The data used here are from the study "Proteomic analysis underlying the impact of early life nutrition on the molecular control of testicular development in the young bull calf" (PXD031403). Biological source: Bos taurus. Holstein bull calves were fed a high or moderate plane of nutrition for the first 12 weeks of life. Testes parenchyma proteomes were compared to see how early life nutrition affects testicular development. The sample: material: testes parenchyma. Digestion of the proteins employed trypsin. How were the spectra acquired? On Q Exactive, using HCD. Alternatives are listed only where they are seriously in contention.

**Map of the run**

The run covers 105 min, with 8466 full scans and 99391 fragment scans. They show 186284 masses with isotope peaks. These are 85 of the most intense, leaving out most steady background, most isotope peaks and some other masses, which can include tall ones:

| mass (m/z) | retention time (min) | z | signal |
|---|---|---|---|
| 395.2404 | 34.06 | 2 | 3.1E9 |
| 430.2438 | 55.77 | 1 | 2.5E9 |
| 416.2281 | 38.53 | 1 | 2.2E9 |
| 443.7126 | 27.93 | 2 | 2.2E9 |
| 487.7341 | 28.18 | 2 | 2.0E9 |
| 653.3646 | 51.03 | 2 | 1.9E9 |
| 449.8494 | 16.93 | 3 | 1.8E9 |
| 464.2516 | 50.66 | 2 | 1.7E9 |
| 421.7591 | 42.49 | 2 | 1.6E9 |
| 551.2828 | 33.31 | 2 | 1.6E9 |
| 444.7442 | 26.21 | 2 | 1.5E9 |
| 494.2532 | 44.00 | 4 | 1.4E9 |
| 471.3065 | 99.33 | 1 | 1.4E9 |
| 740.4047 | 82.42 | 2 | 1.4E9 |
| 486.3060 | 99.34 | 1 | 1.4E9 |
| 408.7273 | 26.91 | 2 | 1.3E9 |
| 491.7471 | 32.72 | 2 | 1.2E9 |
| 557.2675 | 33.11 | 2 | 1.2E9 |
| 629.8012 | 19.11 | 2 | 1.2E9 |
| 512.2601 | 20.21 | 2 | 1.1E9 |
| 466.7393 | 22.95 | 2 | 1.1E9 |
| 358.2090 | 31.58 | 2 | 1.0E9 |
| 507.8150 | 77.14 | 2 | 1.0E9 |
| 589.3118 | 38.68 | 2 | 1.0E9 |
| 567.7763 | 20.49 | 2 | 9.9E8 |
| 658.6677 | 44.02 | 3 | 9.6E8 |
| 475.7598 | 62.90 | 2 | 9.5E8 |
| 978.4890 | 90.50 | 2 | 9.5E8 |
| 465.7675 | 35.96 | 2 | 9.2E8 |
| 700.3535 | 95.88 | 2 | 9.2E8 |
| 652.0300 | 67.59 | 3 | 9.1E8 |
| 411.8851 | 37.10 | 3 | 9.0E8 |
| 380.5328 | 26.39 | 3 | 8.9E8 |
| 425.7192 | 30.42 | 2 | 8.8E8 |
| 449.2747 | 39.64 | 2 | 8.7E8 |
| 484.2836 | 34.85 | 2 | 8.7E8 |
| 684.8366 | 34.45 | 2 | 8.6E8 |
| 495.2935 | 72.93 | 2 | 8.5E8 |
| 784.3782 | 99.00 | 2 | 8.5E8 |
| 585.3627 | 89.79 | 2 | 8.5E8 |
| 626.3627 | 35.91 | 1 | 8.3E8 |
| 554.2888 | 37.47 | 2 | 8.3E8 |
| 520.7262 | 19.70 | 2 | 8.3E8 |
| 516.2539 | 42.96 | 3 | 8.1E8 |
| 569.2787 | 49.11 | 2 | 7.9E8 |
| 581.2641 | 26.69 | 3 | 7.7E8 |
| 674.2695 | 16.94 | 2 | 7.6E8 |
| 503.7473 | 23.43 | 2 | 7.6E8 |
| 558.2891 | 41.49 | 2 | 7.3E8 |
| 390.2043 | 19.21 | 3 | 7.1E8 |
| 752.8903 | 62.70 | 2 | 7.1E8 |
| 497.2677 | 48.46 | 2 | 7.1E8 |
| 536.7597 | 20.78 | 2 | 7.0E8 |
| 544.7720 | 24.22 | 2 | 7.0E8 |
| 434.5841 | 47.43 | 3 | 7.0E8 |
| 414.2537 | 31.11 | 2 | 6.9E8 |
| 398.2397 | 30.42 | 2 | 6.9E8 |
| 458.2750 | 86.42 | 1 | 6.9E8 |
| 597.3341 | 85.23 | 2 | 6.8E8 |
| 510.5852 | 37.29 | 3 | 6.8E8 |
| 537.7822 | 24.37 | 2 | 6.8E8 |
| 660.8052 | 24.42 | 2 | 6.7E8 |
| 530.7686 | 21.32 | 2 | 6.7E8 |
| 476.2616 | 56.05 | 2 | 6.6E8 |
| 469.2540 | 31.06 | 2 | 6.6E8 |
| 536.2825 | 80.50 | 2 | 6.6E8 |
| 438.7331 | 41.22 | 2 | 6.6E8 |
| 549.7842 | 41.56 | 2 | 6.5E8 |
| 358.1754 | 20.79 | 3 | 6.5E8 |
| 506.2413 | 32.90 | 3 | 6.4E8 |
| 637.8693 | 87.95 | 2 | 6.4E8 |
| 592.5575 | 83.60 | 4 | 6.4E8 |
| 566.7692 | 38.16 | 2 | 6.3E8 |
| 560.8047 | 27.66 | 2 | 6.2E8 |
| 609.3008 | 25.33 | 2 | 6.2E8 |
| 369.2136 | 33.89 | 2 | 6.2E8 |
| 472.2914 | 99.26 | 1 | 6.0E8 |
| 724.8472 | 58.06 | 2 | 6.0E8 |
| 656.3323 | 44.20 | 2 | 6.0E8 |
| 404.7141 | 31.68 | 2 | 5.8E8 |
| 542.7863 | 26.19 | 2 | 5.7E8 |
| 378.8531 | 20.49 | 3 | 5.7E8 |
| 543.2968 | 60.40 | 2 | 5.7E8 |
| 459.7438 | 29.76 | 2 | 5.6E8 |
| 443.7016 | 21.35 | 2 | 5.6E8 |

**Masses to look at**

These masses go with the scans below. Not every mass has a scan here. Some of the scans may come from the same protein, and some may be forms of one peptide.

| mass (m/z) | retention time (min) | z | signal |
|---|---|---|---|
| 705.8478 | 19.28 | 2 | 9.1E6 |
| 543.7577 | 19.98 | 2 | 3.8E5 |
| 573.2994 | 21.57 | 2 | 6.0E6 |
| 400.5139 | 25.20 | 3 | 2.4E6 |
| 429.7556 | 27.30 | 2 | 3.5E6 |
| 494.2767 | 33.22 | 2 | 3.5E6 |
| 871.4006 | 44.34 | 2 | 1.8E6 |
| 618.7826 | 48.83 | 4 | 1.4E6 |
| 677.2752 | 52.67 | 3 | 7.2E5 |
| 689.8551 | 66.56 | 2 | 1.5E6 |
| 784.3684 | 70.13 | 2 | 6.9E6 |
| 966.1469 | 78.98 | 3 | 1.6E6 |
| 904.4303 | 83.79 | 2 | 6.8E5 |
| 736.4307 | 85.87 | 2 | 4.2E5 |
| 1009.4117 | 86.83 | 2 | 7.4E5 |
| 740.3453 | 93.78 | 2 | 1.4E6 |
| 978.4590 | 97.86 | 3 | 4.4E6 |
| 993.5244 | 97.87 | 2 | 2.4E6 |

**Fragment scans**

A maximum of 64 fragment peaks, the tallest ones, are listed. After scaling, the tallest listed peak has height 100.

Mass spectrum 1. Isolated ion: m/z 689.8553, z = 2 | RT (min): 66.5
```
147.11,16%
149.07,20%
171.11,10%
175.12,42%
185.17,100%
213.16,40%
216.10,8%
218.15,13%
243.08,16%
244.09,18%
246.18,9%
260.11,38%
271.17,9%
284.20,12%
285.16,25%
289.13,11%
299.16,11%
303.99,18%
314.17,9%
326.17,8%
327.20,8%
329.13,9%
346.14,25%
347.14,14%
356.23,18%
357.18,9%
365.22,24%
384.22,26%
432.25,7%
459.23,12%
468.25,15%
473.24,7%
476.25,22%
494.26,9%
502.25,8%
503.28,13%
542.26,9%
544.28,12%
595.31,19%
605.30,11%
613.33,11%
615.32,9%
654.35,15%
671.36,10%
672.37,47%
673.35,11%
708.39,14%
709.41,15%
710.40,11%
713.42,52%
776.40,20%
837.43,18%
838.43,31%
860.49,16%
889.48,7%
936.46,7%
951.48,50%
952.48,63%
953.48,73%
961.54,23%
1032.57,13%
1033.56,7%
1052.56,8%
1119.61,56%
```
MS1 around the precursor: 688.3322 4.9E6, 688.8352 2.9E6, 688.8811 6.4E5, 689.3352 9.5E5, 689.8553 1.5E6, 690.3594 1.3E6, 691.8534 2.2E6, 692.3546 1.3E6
Labelled peaks: 147.11 y1 +K, 246.18 y2 +V, 432.25 y4 +AD, 503.28 y5 +A, 713.42 y7 +PI, 860.49 y8 +F, 961.54 y9 +T, 1032.57 y10 +A, 1119.61 y11 +S, 260.11 b2 +MQ, 347.14 b3 +S, 243.08 b2-NH3, 329.13 b3-H2O, 357.18 internal AADV, 468.25 internal PIAAD
Top hit: MQSATFPIAADVK
How sure: 99%
Protein: YLP motif-containing protein 1 (YLPM1, E1BGC5)

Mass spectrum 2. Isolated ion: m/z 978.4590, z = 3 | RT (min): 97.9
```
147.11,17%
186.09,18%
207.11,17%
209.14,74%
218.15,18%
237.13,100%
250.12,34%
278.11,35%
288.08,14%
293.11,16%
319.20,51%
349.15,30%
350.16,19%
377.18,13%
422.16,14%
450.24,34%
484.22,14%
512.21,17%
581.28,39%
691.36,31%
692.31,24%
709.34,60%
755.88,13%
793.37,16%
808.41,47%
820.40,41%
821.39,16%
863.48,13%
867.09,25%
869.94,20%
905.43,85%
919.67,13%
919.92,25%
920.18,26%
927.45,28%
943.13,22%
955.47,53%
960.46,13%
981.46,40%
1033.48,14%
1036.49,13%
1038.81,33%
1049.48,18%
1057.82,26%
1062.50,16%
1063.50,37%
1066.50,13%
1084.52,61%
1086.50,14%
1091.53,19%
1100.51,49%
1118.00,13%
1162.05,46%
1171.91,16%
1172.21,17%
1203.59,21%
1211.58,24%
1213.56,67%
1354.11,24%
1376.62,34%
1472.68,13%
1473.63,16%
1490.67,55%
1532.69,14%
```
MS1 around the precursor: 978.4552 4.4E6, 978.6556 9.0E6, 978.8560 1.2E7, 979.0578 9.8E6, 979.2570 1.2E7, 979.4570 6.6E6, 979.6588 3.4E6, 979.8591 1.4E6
Labelled peaks: 147.11 y1 +K, 692.31 y5, 793.37 y6 +T, 1062.50 y17++, 1162.05 y19++ +AQ, 1211.58 y20++ +V, 349.15 b3 +AYN, 512.21 b4 +Y, 1118.00 y18-NH3++, 207.11 a2, 484.22 a4
Top hit: AYNYVAQEVDDYHAFQILTHMYNK
How sure: 90%
Protein: UDP-glucose ceramide glucosyltransferase-like 1 (UGGT1, A0AAA9TE87)

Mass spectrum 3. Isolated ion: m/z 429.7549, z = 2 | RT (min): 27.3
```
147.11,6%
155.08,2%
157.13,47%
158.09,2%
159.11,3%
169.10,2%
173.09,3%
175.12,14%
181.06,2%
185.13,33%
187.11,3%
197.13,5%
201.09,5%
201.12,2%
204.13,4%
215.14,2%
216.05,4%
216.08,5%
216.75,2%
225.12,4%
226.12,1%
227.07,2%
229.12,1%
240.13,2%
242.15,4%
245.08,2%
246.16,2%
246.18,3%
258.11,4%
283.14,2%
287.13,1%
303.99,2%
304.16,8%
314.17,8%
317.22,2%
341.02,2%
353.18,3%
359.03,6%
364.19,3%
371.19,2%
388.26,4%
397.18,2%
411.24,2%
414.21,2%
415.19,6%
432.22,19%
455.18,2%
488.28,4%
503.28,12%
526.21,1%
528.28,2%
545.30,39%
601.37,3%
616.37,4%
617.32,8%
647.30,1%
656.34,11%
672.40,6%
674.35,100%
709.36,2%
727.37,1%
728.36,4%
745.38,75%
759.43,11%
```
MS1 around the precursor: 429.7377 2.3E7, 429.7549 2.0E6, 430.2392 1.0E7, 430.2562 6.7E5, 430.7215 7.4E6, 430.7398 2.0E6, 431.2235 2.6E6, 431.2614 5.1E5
Labelled peaks: 147.11 y1 +K, 246.18 y2 +V, 488.28 y4 +QN, 601.37 y5 +L, 672.40 y6 +A, 759.43 y7 +S, 187.11 b2 +VS, 169.10 b2-H2O, 240.13 b3-H2O, 159.11 a2
Top hit: VSALQNVK
How sure: 90%
Protein: YLP motif-containing protein 1 (YLPM1, E1BGC5)

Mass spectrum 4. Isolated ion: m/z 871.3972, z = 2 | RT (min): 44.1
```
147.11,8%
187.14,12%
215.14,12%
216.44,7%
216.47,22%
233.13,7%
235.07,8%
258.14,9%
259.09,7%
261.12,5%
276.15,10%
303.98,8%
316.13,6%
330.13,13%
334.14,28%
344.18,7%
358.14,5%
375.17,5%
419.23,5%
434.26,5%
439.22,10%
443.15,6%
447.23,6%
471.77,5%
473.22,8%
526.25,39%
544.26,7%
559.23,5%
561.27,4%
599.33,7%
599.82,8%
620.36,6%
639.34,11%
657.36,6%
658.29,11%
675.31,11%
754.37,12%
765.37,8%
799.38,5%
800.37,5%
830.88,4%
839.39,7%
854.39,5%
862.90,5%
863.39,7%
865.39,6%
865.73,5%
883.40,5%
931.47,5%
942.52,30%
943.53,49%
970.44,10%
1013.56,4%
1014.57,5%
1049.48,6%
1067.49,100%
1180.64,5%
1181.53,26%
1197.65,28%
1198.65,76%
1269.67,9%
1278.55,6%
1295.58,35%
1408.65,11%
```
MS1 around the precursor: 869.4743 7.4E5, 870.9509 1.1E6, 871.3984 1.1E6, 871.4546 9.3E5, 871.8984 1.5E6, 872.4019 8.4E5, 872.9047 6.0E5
Labelled peaks: 147.11 y1 +K, 276.15 y2 +E, 439.22 y3 +Y, 526.25 y4 +S, 639.34 y5 +I, 754.37 y6 +D, 883.40 y7 +E, 970.44 y8 +S, 1067.49 y9 +P, 1181.53 y10 +N, 1295.58 y11 +N, 1408.65 y12 +I, 334.14 b3 +VSM[Oxidation], 447.23 b4 +I, 561.27 b5 +N, 675.31 b6 +N, 258.14 y2-H2O, 865.39 y7-H2O, 1049.48 y9-H2O, 1278.55 y11-NH3, 316.13 b3-H2O, 658.29 b6-NH3, 419.23 a4, 862.90 parent-NH3++, 233.13 internal M[Oxidation]I-CO, 235.07 internal SM[Oxidation], 261.12 internal M[Oxidation]I, 375.17 internal M[Oxidation]IN, 863.39 parent-NH3++ iso1
Top hit: VSM[Oxidation]INNPSEDISYEK
How sure: 90%
Protein: UDP-glucose ceramide glucosyltransferase-like 1 (UGGT1, A0AAA9TE87)
Probably co-isolated: TLEEAPSAPPQSVTVSK/2 at m/z 870.96, with 215.14 b2, 344.18 b3, 434.26 y4, 473.22 b4, 544.26 b5, 620.36 y6, 799.38 b8, 942.52 y9, 1013.56 y10, 1197.65 y12

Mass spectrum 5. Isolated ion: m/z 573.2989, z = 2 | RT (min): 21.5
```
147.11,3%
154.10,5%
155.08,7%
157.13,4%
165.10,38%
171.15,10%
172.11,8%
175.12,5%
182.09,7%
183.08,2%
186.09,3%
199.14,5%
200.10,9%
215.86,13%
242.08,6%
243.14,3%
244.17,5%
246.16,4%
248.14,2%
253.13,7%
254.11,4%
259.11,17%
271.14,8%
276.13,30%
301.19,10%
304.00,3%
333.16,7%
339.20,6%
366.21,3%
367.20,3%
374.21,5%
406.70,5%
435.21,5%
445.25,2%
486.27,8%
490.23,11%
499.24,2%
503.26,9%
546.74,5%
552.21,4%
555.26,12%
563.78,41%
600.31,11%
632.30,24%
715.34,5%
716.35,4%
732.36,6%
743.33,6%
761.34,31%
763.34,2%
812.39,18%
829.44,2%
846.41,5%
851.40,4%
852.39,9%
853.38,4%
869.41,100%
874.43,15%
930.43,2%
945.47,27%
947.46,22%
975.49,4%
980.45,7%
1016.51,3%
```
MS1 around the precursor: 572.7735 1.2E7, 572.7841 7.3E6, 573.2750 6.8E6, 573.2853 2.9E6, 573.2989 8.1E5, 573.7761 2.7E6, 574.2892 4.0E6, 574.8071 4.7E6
Labelled peaks: 175.12 y1 +R, 732.36 y6, 846.41 y7 +N, 947.46 y8 +T, 199.14 b2 +VV, 715.34 y6-NH3, 930.43 y8-NH3, 171.15 a2
Top hit: VVTNSNNLER
How sure: 75%
Protein: RING-type E3 ubiquitin transferase (PJA1, Q0V7P2), if the peptide is right

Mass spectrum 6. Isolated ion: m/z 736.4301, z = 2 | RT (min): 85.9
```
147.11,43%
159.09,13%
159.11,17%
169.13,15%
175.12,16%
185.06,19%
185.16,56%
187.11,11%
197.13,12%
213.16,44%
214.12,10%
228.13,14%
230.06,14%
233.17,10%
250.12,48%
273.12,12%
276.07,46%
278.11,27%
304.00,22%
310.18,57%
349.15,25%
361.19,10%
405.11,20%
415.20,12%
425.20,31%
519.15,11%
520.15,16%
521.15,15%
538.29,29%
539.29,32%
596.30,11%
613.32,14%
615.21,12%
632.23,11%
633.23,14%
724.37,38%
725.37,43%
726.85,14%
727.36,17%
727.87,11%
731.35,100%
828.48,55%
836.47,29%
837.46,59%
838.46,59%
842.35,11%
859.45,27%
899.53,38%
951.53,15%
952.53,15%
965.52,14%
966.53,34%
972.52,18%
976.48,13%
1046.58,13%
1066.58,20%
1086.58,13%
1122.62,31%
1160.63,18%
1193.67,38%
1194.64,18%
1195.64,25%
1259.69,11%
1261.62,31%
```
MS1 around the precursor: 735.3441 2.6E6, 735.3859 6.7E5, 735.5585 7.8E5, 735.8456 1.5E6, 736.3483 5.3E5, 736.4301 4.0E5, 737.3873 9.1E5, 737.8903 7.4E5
Labelled peaks: 147.11 y1 +K, 828.48 y7, 899.53 y8 +A, 1046.58 y9 +F, 1160.63 y10 +N, 1259.69 y11 +V, 213.16 b2 +IV, 1066.58 b10-NH3, 1194.64 b11-H2O, 1195.64 b11-NH3, 185.16 a2, 361.19 internal VNF
Top hit: IVVNFAPTIQEIK
How sure: 99%
Protein: Neuronal growth regulator 1 (NEGR1, A0A3Q1MKY1)

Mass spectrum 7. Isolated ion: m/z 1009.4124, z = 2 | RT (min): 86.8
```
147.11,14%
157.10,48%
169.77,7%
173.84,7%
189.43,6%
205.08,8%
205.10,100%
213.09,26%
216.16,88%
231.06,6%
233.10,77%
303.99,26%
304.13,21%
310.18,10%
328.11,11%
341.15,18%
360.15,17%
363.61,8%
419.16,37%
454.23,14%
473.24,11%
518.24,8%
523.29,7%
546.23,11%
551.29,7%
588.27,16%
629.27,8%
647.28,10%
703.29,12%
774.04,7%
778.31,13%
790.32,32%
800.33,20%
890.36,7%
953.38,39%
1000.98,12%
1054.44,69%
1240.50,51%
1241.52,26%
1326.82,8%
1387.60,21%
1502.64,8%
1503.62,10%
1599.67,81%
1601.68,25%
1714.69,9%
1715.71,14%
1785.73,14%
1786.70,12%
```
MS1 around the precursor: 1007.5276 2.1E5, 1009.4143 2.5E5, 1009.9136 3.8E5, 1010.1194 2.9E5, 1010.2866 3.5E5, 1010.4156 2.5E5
Labelled peaks: 147.11 y1 +K, 310.18 y2 +Y, 473.24 y3 +Y, 588.27 y4 +D, 703.29 y5 +D, 790.32 y6 +S, 953.38 y7 +Y, 1054.44 y8 +T, 1240.50 y9 +W, 1387.60 y10 +F, 1599.67 y12 +PD, 800.33 y12++, 1714.69 y13 +D, 1785.73 y14 +A, 233.10 b2 +TM, 304.13 b3 +A, 419.16 b4 +D, 778.31 b7 +PDF, 205.10 a2, 213.09 internal DP, 328.11 internal DPD, 360.15 internal PDF, 546.23 internal PDFW, 647.28 internal PDFWT
Top hit: TMADPDFWTYSDDYYK
How sure: 99%
Protein: RING-type E3 ubiquitin transferase (PJA1, Q0V7P2)

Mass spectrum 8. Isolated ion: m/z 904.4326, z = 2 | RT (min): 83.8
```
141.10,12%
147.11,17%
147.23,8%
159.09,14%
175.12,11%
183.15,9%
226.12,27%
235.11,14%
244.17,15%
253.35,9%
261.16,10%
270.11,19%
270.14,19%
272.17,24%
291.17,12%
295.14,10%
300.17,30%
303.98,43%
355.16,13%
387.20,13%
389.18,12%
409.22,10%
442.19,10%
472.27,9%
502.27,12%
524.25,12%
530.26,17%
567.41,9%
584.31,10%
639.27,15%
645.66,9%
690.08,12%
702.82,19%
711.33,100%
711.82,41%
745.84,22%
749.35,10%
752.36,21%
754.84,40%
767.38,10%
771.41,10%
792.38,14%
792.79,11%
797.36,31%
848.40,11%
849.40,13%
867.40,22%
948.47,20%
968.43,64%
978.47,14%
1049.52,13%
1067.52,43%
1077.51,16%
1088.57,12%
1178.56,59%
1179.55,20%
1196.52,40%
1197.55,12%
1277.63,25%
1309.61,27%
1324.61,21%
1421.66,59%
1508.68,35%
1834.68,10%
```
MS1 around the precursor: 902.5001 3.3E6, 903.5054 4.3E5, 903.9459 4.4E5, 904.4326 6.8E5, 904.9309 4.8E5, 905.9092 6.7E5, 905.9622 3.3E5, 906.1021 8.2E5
Labelled peaks: 175.12 y1 +R, 409.22 y3 +AY, 524.25 y4 +D, 639.27 y5 +D, 752.36 y6 +L, 867.40 y7 +D, 968.43 y8 +T, 1067.52 y9 +V, 1196.52 y10 +E, 1324.61 y11 +Q, 1421.66 y12 +P, 711.33 y12++, 1508.68 y13 +S, 754.84 y13++, 300.17 b2 +LW, 387.20 b3 +S, 702.82 y12-NH3++, 745.84 y13-H2O++, 272.17 a2, 226.12 internal PQ, 235.11 internal AY, 355.16 internal PQE, 442.19 internal SPQE, 159.09 Imm-W
Top hit: LWSPQEVTDLDDAYR
How sure: 99%
Protein: Beta-hexosaminidase (HEXB, H7BWW2)

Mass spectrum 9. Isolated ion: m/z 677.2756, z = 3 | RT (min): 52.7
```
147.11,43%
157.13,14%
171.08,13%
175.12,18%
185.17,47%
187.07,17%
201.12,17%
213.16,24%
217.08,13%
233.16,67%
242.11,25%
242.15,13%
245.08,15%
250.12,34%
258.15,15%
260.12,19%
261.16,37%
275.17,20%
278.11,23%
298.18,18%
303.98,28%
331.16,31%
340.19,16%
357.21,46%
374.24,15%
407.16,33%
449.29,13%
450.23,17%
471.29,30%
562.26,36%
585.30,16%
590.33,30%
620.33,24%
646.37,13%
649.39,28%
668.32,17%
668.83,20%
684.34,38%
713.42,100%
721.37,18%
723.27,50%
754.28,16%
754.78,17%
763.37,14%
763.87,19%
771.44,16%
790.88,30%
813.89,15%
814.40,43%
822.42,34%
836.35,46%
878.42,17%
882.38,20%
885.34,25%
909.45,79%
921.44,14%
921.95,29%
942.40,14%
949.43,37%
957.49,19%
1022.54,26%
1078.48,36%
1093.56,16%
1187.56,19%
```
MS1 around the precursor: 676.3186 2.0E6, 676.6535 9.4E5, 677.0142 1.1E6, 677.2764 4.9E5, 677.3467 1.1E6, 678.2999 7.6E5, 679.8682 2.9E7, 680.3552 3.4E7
Labelled peaks: 175.12 y1 +R, 450.23 y4 +STS, 684.34 y6 +PH, 754.28 y13++, 885.34 y15++ +FD, 261.16 b2 +IF, 836.35 b7-H2O, 233.16 a2, 754.78 y13++ iso1
Top hit: IFFDTDDDDDM[Oxidation]PHSTSR
How sure: 90%
Protein: RING-type E3 ubiquitin transferase (PJA1, Q0V7P2)
Probably co-isolated: VLVHPPQDGEDEPELVQK/3 at m/z 677.01, with 147.11 y1, 213.16 b2, 275.17 y2, 374.24 y3, 449.29 b4, 713.42 y6, 957.49 y8, 1187.56 b11

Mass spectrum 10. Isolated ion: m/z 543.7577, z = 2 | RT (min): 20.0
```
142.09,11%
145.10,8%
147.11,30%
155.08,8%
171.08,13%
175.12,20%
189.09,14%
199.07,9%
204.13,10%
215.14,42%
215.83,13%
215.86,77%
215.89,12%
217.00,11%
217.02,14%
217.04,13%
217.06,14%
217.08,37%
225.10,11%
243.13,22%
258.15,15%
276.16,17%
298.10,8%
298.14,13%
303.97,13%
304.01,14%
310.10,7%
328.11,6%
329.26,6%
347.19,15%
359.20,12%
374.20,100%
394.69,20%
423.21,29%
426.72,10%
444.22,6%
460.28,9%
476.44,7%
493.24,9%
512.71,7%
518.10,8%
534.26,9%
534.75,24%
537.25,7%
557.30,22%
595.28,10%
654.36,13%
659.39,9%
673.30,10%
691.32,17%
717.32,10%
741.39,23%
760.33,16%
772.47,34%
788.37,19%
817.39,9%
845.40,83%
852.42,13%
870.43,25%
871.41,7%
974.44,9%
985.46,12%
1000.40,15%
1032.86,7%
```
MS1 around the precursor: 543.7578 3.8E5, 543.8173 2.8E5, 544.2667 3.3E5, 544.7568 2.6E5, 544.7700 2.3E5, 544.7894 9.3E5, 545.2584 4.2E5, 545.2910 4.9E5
Labelled peaks: 147.11 y1 +K, 276.16 y2 +E, 347.19 y3 +A, 460.28 y4 +L, 654.36 y6 +GH, 741.39 y7 +S, 870.43 y8 +E, 985.46 y9 +D, 493.24 y9++, 217.08 b2 +TD, 258.15 y2-H2O, 852.42 y8-H2O, 426.72 y8-H2O++, 199.07 b2-H2O, 328.11 b3-H2O, 189.09 a2, 534.75 parent-H2O++
Top hit: TDESGHLAEK
How sure: 99%
Protein: YLP motif-containing protein 1 (YLPM1, E1BGC5)

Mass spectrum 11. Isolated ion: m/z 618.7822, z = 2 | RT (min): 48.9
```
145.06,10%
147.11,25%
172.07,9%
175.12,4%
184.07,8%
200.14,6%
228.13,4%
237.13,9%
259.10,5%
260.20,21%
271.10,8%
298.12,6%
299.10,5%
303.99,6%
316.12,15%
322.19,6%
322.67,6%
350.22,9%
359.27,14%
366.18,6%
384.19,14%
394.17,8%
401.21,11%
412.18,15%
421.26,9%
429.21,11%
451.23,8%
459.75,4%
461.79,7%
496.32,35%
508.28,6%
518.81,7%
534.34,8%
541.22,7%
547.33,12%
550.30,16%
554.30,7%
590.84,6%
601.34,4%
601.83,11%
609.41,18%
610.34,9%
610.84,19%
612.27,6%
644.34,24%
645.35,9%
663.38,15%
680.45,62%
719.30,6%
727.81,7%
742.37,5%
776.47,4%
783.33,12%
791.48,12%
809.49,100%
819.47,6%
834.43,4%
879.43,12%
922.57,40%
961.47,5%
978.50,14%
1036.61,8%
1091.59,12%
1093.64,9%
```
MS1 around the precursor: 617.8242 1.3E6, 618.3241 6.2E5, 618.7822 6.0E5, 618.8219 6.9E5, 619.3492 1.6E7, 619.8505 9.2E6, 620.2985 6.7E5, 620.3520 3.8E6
Labelled peaks: none made
Top hit: unassigned

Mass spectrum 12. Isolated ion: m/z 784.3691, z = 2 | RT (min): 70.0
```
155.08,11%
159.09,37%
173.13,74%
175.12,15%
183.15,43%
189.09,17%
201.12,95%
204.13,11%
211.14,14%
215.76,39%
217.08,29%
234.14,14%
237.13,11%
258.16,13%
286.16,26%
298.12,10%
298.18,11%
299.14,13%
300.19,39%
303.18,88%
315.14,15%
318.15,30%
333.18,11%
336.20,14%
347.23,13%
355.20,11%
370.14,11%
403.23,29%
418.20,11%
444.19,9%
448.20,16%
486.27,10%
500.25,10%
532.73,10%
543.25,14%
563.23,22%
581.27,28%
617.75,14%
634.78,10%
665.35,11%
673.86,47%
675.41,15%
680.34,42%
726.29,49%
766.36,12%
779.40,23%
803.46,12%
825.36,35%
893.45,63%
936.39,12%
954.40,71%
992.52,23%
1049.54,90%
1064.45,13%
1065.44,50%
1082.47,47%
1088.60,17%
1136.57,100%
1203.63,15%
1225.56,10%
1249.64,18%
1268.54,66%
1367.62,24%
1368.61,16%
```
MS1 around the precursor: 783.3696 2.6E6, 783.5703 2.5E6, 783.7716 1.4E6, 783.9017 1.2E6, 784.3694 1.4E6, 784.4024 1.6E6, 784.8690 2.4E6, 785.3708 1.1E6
Labelled peaks: 204.13 y2 +GK, 333.18 y3 +E, 448.20 y4 +D, 563.23 y5 +D, 726.29 y6 +Y, 825.36 y7 +V, 954.40 y8 +E, 1082.47 y9 +Q, 1268.54 y10 +W, 634.78 y10++, 1367.62 y11 +V, 201.12 b2 +SI, 300.19 b3 +V, 486.27 b4 +W, 936.39 y8-H2O, 1064.45 y9-H2O, 1065.44 y9-NH3, 532.73 y9-H2O++, 173.13 a2, 444.19 internal WQE, 543.25 internal VWQE, 159.09 Imm-W
Top hit: SIVWQEVYDDEGK
How sure: 99%
Protein: Beta-hexosaminidase (HEXB, H7BWW2)
Probably co-isolated: YGPLSGVNVVYDQR/2 at m/z 783.90, with 175.12 y1, 303.18 y2, 318.15 b3, 418.20 y3, 581.27 y4, 680.34 y5, 779.40 y6, 893.45 y7, 992.52 y8, 1049.54 y9, 1136.57 y10

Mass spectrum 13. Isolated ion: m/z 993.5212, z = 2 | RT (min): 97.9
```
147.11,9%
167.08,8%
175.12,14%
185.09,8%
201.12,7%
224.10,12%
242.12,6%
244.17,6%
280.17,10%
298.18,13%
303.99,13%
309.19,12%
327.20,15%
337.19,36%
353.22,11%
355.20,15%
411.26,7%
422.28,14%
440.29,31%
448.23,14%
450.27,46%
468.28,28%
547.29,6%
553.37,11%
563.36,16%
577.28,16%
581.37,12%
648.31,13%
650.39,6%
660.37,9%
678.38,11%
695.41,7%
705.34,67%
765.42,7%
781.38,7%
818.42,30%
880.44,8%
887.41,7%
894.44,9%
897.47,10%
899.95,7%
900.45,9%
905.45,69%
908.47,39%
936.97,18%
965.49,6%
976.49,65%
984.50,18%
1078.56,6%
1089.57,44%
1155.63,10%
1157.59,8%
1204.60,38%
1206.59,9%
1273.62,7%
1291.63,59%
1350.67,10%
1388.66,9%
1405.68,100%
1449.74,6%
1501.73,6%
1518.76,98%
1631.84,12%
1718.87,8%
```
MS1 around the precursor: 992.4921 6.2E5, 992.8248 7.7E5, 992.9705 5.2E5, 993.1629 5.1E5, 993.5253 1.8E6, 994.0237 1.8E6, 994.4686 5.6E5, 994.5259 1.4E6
Labelled peaks: 175.12 y1 +R, 448.23 y3 +C[Carbamidomethyl]L, 577.28 y4 +E, 648.31 y5 +A, 705.34 y6 +G, 818.42 y7 +L, 905.45 y8 +S, 976.49 y9 +A, 1089.57 y10 +L, 1204.60 y11 +D, 1291.63 y12 +S, 1405.68 y13 +N, 1518.76 y14 +L, 1631.84 y15 +I, 1718.87 y16 +S, 908.47 y17++ +P, 936.97 y18++ +G, 355.20 b4, 468.28 b5 +I, 581.37 b6 +L, 695.41 b7 +N, 897.47 b9 +SD, 1273.62 y12-H2O, 1388.66 y13-NH3, 1501.73 y14-NH3, 899.95 y17-NH3++, 337.19 b4-H2O, 450.27 b5-H2O, 563.36 b6-H2O, 678.38 b7-NH3, 765.42 b8-NH3, 880.44 b9-NH3, 327.20 a4, 440.29 a5, 553.37 a6, 167.08 internal PS-H2O, 185.09 internal PS, 201.12 internal SI, 224.10 internal GPS-H2O, 242.12 internal GPS, 280.17 internal PSI-H2O, 298.18 internal PSI, 411.26 internal PSIL, 900.45 y17-NH3++ iso1
Top hit: IGPSILNSDLASLGAEC[Carbamidomethyl]LR
How sure: 99%
Protein: Ribulose-phosphate 3-epimerase (RPE, A0AAA9RRX3)

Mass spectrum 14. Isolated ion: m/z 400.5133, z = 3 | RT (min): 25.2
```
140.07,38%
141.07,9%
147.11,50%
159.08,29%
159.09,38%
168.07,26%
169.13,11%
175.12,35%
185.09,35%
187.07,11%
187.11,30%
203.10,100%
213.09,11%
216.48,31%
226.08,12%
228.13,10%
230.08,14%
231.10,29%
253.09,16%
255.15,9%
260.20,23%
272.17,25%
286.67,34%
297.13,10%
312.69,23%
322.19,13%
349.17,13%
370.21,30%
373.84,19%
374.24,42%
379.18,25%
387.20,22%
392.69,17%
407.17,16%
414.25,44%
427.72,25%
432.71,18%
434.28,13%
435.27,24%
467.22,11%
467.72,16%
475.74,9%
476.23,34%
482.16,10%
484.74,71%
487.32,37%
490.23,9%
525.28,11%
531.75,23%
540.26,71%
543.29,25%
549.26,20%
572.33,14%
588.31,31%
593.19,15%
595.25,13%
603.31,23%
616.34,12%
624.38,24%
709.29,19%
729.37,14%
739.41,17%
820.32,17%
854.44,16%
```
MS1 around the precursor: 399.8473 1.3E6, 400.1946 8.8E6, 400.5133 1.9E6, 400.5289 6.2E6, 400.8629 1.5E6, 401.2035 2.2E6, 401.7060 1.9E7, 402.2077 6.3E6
Labelled peaks: 175.12 y1 +R, 272.17 y2 +P, 414.25 y4 +AA, 543.29 y5 +E, 729.37 y6 +W, 255.15 y2-NH3, 525.28 y5-H2O, 407.17 b4-CH4SO, 379.18 parent-CH4SO+++, 159.09 Imm-W
Top hit: M[Oxidation]ADHWEAAPR
How sure: 90%
Protein: YLP motif-containing protein 1 (YLPM1, E1BGC5)

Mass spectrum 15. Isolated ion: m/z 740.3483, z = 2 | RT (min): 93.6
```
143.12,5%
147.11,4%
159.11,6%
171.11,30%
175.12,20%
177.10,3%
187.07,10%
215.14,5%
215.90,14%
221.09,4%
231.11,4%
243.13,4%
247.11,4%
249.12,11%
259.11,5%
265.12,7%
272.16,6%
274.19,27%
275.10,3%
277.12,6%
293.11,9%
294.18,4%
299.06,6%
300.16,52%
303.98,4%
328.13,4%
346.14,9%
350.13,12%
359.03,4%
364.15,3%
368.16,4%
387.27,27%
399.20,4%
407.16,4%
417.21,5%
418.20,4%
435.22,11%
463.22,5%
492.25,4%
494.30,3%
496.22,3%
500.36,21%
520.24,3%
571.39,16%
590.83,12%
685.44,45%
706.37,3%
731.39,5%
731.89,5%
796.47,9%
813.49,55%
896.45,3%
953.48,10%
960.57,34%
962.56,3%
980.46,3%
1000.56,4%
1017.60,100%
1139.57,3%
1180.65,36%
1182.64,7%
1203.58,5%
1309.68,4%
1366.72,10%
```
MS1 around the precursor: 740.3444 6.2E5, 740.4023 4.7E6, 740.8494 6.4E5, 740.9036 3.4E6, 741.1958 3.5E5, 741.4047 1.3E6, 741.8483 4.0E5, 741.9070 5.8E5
Labelled peaks: 147.11 y1 +K, 294.18 y2 +F, 494.30 y4 +SL, 1203.58 y11, 277.12 b2 +EF, 364.15 b3 +S, 463.22 b4 +V, 520.24 b5 +G, 953.48 y9-CH4SO, 1139.57 y11-CH4SO, 259.11 b2-H2O, 346.14 b3-H2O, 249.12 a2, 435.22 a4, 492.25 a5
Top hit: EFSVGGM[Oxidation]DFSLFK
How sure: 90%
Protein: UDP-glucose ceramide glucosyltransferase-like 1 (UGGT1, A0AAA9TE87)
Probably co-isolated: LGEYGFQNALIVR/2 at m/z 740.40, with 171.11 b2, 175.12 y1, 274.19 y2, 300.16 b3, 387.27 y3, 500.36 y4, 571.39 y5, 685.44 y6, 813.49 y7, 1180.65 y10, 1366.72 y12

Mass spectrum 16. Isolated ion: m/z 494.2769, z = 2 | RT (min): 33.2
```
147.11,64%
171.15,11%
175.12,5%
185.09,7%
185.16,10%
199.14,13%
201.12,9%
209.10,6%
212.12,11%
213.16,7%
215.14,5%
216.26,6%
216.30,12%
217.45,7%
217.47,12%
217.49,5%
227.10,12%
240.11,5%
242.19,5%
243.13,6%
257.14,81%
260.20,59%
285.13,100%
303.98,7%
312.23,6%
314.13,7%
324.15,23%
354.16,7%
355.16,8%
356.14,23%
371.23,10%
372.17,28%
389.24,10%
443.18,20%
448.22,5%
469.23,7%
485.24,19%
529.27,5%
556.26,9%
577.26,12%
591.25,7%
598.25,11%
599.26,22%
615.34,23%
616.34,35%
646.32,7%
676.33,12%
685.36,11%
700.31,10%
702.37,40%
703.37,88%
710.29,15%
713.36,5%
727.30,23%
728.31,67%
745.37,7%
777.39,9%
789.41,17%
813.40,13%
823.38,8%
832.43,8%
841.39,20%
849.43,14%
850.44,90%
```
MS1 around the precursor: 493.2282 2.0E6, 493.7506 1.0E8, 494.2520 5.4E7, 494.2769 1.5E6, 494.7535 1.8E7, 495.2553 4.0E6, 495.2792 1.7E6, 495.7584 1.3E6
Labelled peaks: 175.12 y1 +R, 448.22 y4 +GSE, 577.26 y5 +E, 676.33 y6 +V, 789.41 y7 +L, 199.14 b2 +VV, 312.23 b3 +L, 171.15 a2
Top hit: VVLVEGSER
How sure: 90%
Protein: Protoporphyrinogen oxidase (PPOX, P56602)
Probably co-isolated: HFSPEELK/2 at m/z 493.75, with 147.11 y1, 260.20 y2, 285.13 b2, 372.17 b3, 389.24 y3, 615.34 y5, 702.37 y6, 727.30 b6, 849.43 y7

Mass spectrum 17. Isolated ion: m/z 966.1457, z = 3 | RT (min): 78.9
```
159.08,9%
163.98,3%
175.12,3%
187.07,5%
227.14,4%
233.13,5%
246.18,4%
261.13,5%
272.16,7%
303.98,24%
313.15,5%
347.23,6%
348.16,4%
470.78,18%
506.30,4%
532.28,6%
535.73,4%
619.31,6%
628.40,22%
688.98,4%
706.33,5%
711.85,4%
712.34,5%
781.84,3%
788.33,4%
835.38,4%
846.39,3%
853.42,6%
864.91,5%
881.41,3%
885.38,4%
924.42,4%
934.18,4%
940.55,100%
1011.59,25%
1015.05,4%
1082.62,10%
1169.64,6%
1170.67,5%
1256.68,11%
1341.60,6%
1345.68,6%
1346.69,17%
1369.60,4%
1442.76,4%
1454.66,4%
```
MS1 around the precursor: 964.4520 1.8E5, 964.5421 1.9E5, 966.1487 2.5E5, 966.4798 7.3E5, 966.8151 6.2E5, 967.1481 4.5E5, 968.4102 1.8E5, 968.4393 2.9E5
Labelled peaks: 246.18 y2 +VK, 347.23 y3 +T, 628.40 y6 +PLA, 940.55 y9 +PSQ, 470.78 y9++, 1011.59 y10 +A, 506.30 y10++, 1082.62 y11 +A, 1169.64 y12 +S, 1256.68 y13 +S, 1442.76 y15 +GE, 159.08 b2 +SA, 272.16 b3 +L, 532.28 b5 +PY, 619.31 b6 +S, 706.33 b7 +S, 853.42 b8 +F, 1341.60 b13, 1454.66 b14 +L, 187.07 internal GE, 233.13 internal PY-CO, 261.13 internal PY, 313.15 internal PSQ, 348.16 internal PYS
Top hit: SALPYSSFSSEQGLGESSAAPSQPLATVK
How sure: 99%
Protein: YLP motif-containing protein 1 (YLPM1, E1BGC5)

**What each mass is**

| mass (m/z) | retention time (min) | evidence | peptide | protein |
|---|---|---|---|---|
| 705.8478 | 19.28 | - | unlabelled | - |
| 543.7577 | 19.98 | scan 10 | TDESGHLAEK | YLPM1 |
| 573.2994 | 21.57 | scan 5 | VVTNSNNLER (uncertain) | PJA1, if the peptide is right |
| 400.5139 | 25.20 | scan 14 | M[Oxidation]ADHWEAAPR | YLPM1 |
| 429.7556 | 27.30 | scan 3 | VSALQNVK | YLPM1 |
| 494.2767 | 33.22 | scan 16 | VVLVEGSER | PPOX |
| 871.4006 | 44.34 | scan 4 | VSM[Oxidation]INNPSEDISYEK | UGGT1 |
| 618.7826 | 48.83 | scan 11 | unlabelled | - |
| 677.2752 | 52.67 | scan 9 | IFFDTDDDDDM[Oxidation]PHSTSR | PJA1 |
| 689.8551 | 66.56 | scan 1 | MQSATFPIAADVK | YLPM1 |
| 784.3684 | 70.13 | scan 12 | SIVWQEVYDDEGK | HEXB |
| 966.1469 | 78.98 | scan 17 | SALPYSSFSSEQGLGESSAAPSQPLATVK | YLPM1 |
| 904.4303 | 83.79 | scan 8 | LWSPQEVTDLDDAYR | HEXB |
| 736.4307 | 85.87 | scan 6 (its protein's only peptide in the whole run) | IVVNFAPTIQEIK | NEGR1 (rests on one peptide) |
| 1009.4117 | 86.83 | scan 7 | TMADPDFWTYSDDYYK | PJA1 |
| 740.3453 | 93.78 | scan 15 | EFSVGGM[Oxidation]DFSLFK | UGGT1 |
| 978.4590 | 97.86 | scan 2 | AYNYVAQEVDDYHAFQILTHMYNK | UGGT1 |
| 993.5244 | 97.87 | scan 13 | IGPSILNSDLASLGAEC[Carbamidomethyl]LR | RPE |

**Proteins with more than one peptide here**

- Scans 1, 3, 10, 14 and 17: 5 peptides of YLP motif-containing protein 1 (YLPM1, E1BGC5). These scans cover residues 501-508, 708-736, 878-890, 1982-1991 and 2128-2137 of its 2145 residues.
- Scans 2, 4 and 15: 3 peptides of UDP-glucose ceramide glucosyltransferase-like 1 (UGGT1, A0AAA9TE87). These scans cover residues 554-577, 793-807 and 850-862 of its 1567 residues.
- Scans 7 and 9: 2 peptides of RING-type E3 ubiquitin transferase (PJA1, Q0V7P2). These scans cover residues 218-234 and 289-304 of its 573 residues. Scan 5 may belong here too.
- Scans 8 and 12: 2 peptides of Beta-hexosaminidase (HEXB, H7BWW2). These scans cover residues 382-394 and 493-507 of its 537 residues.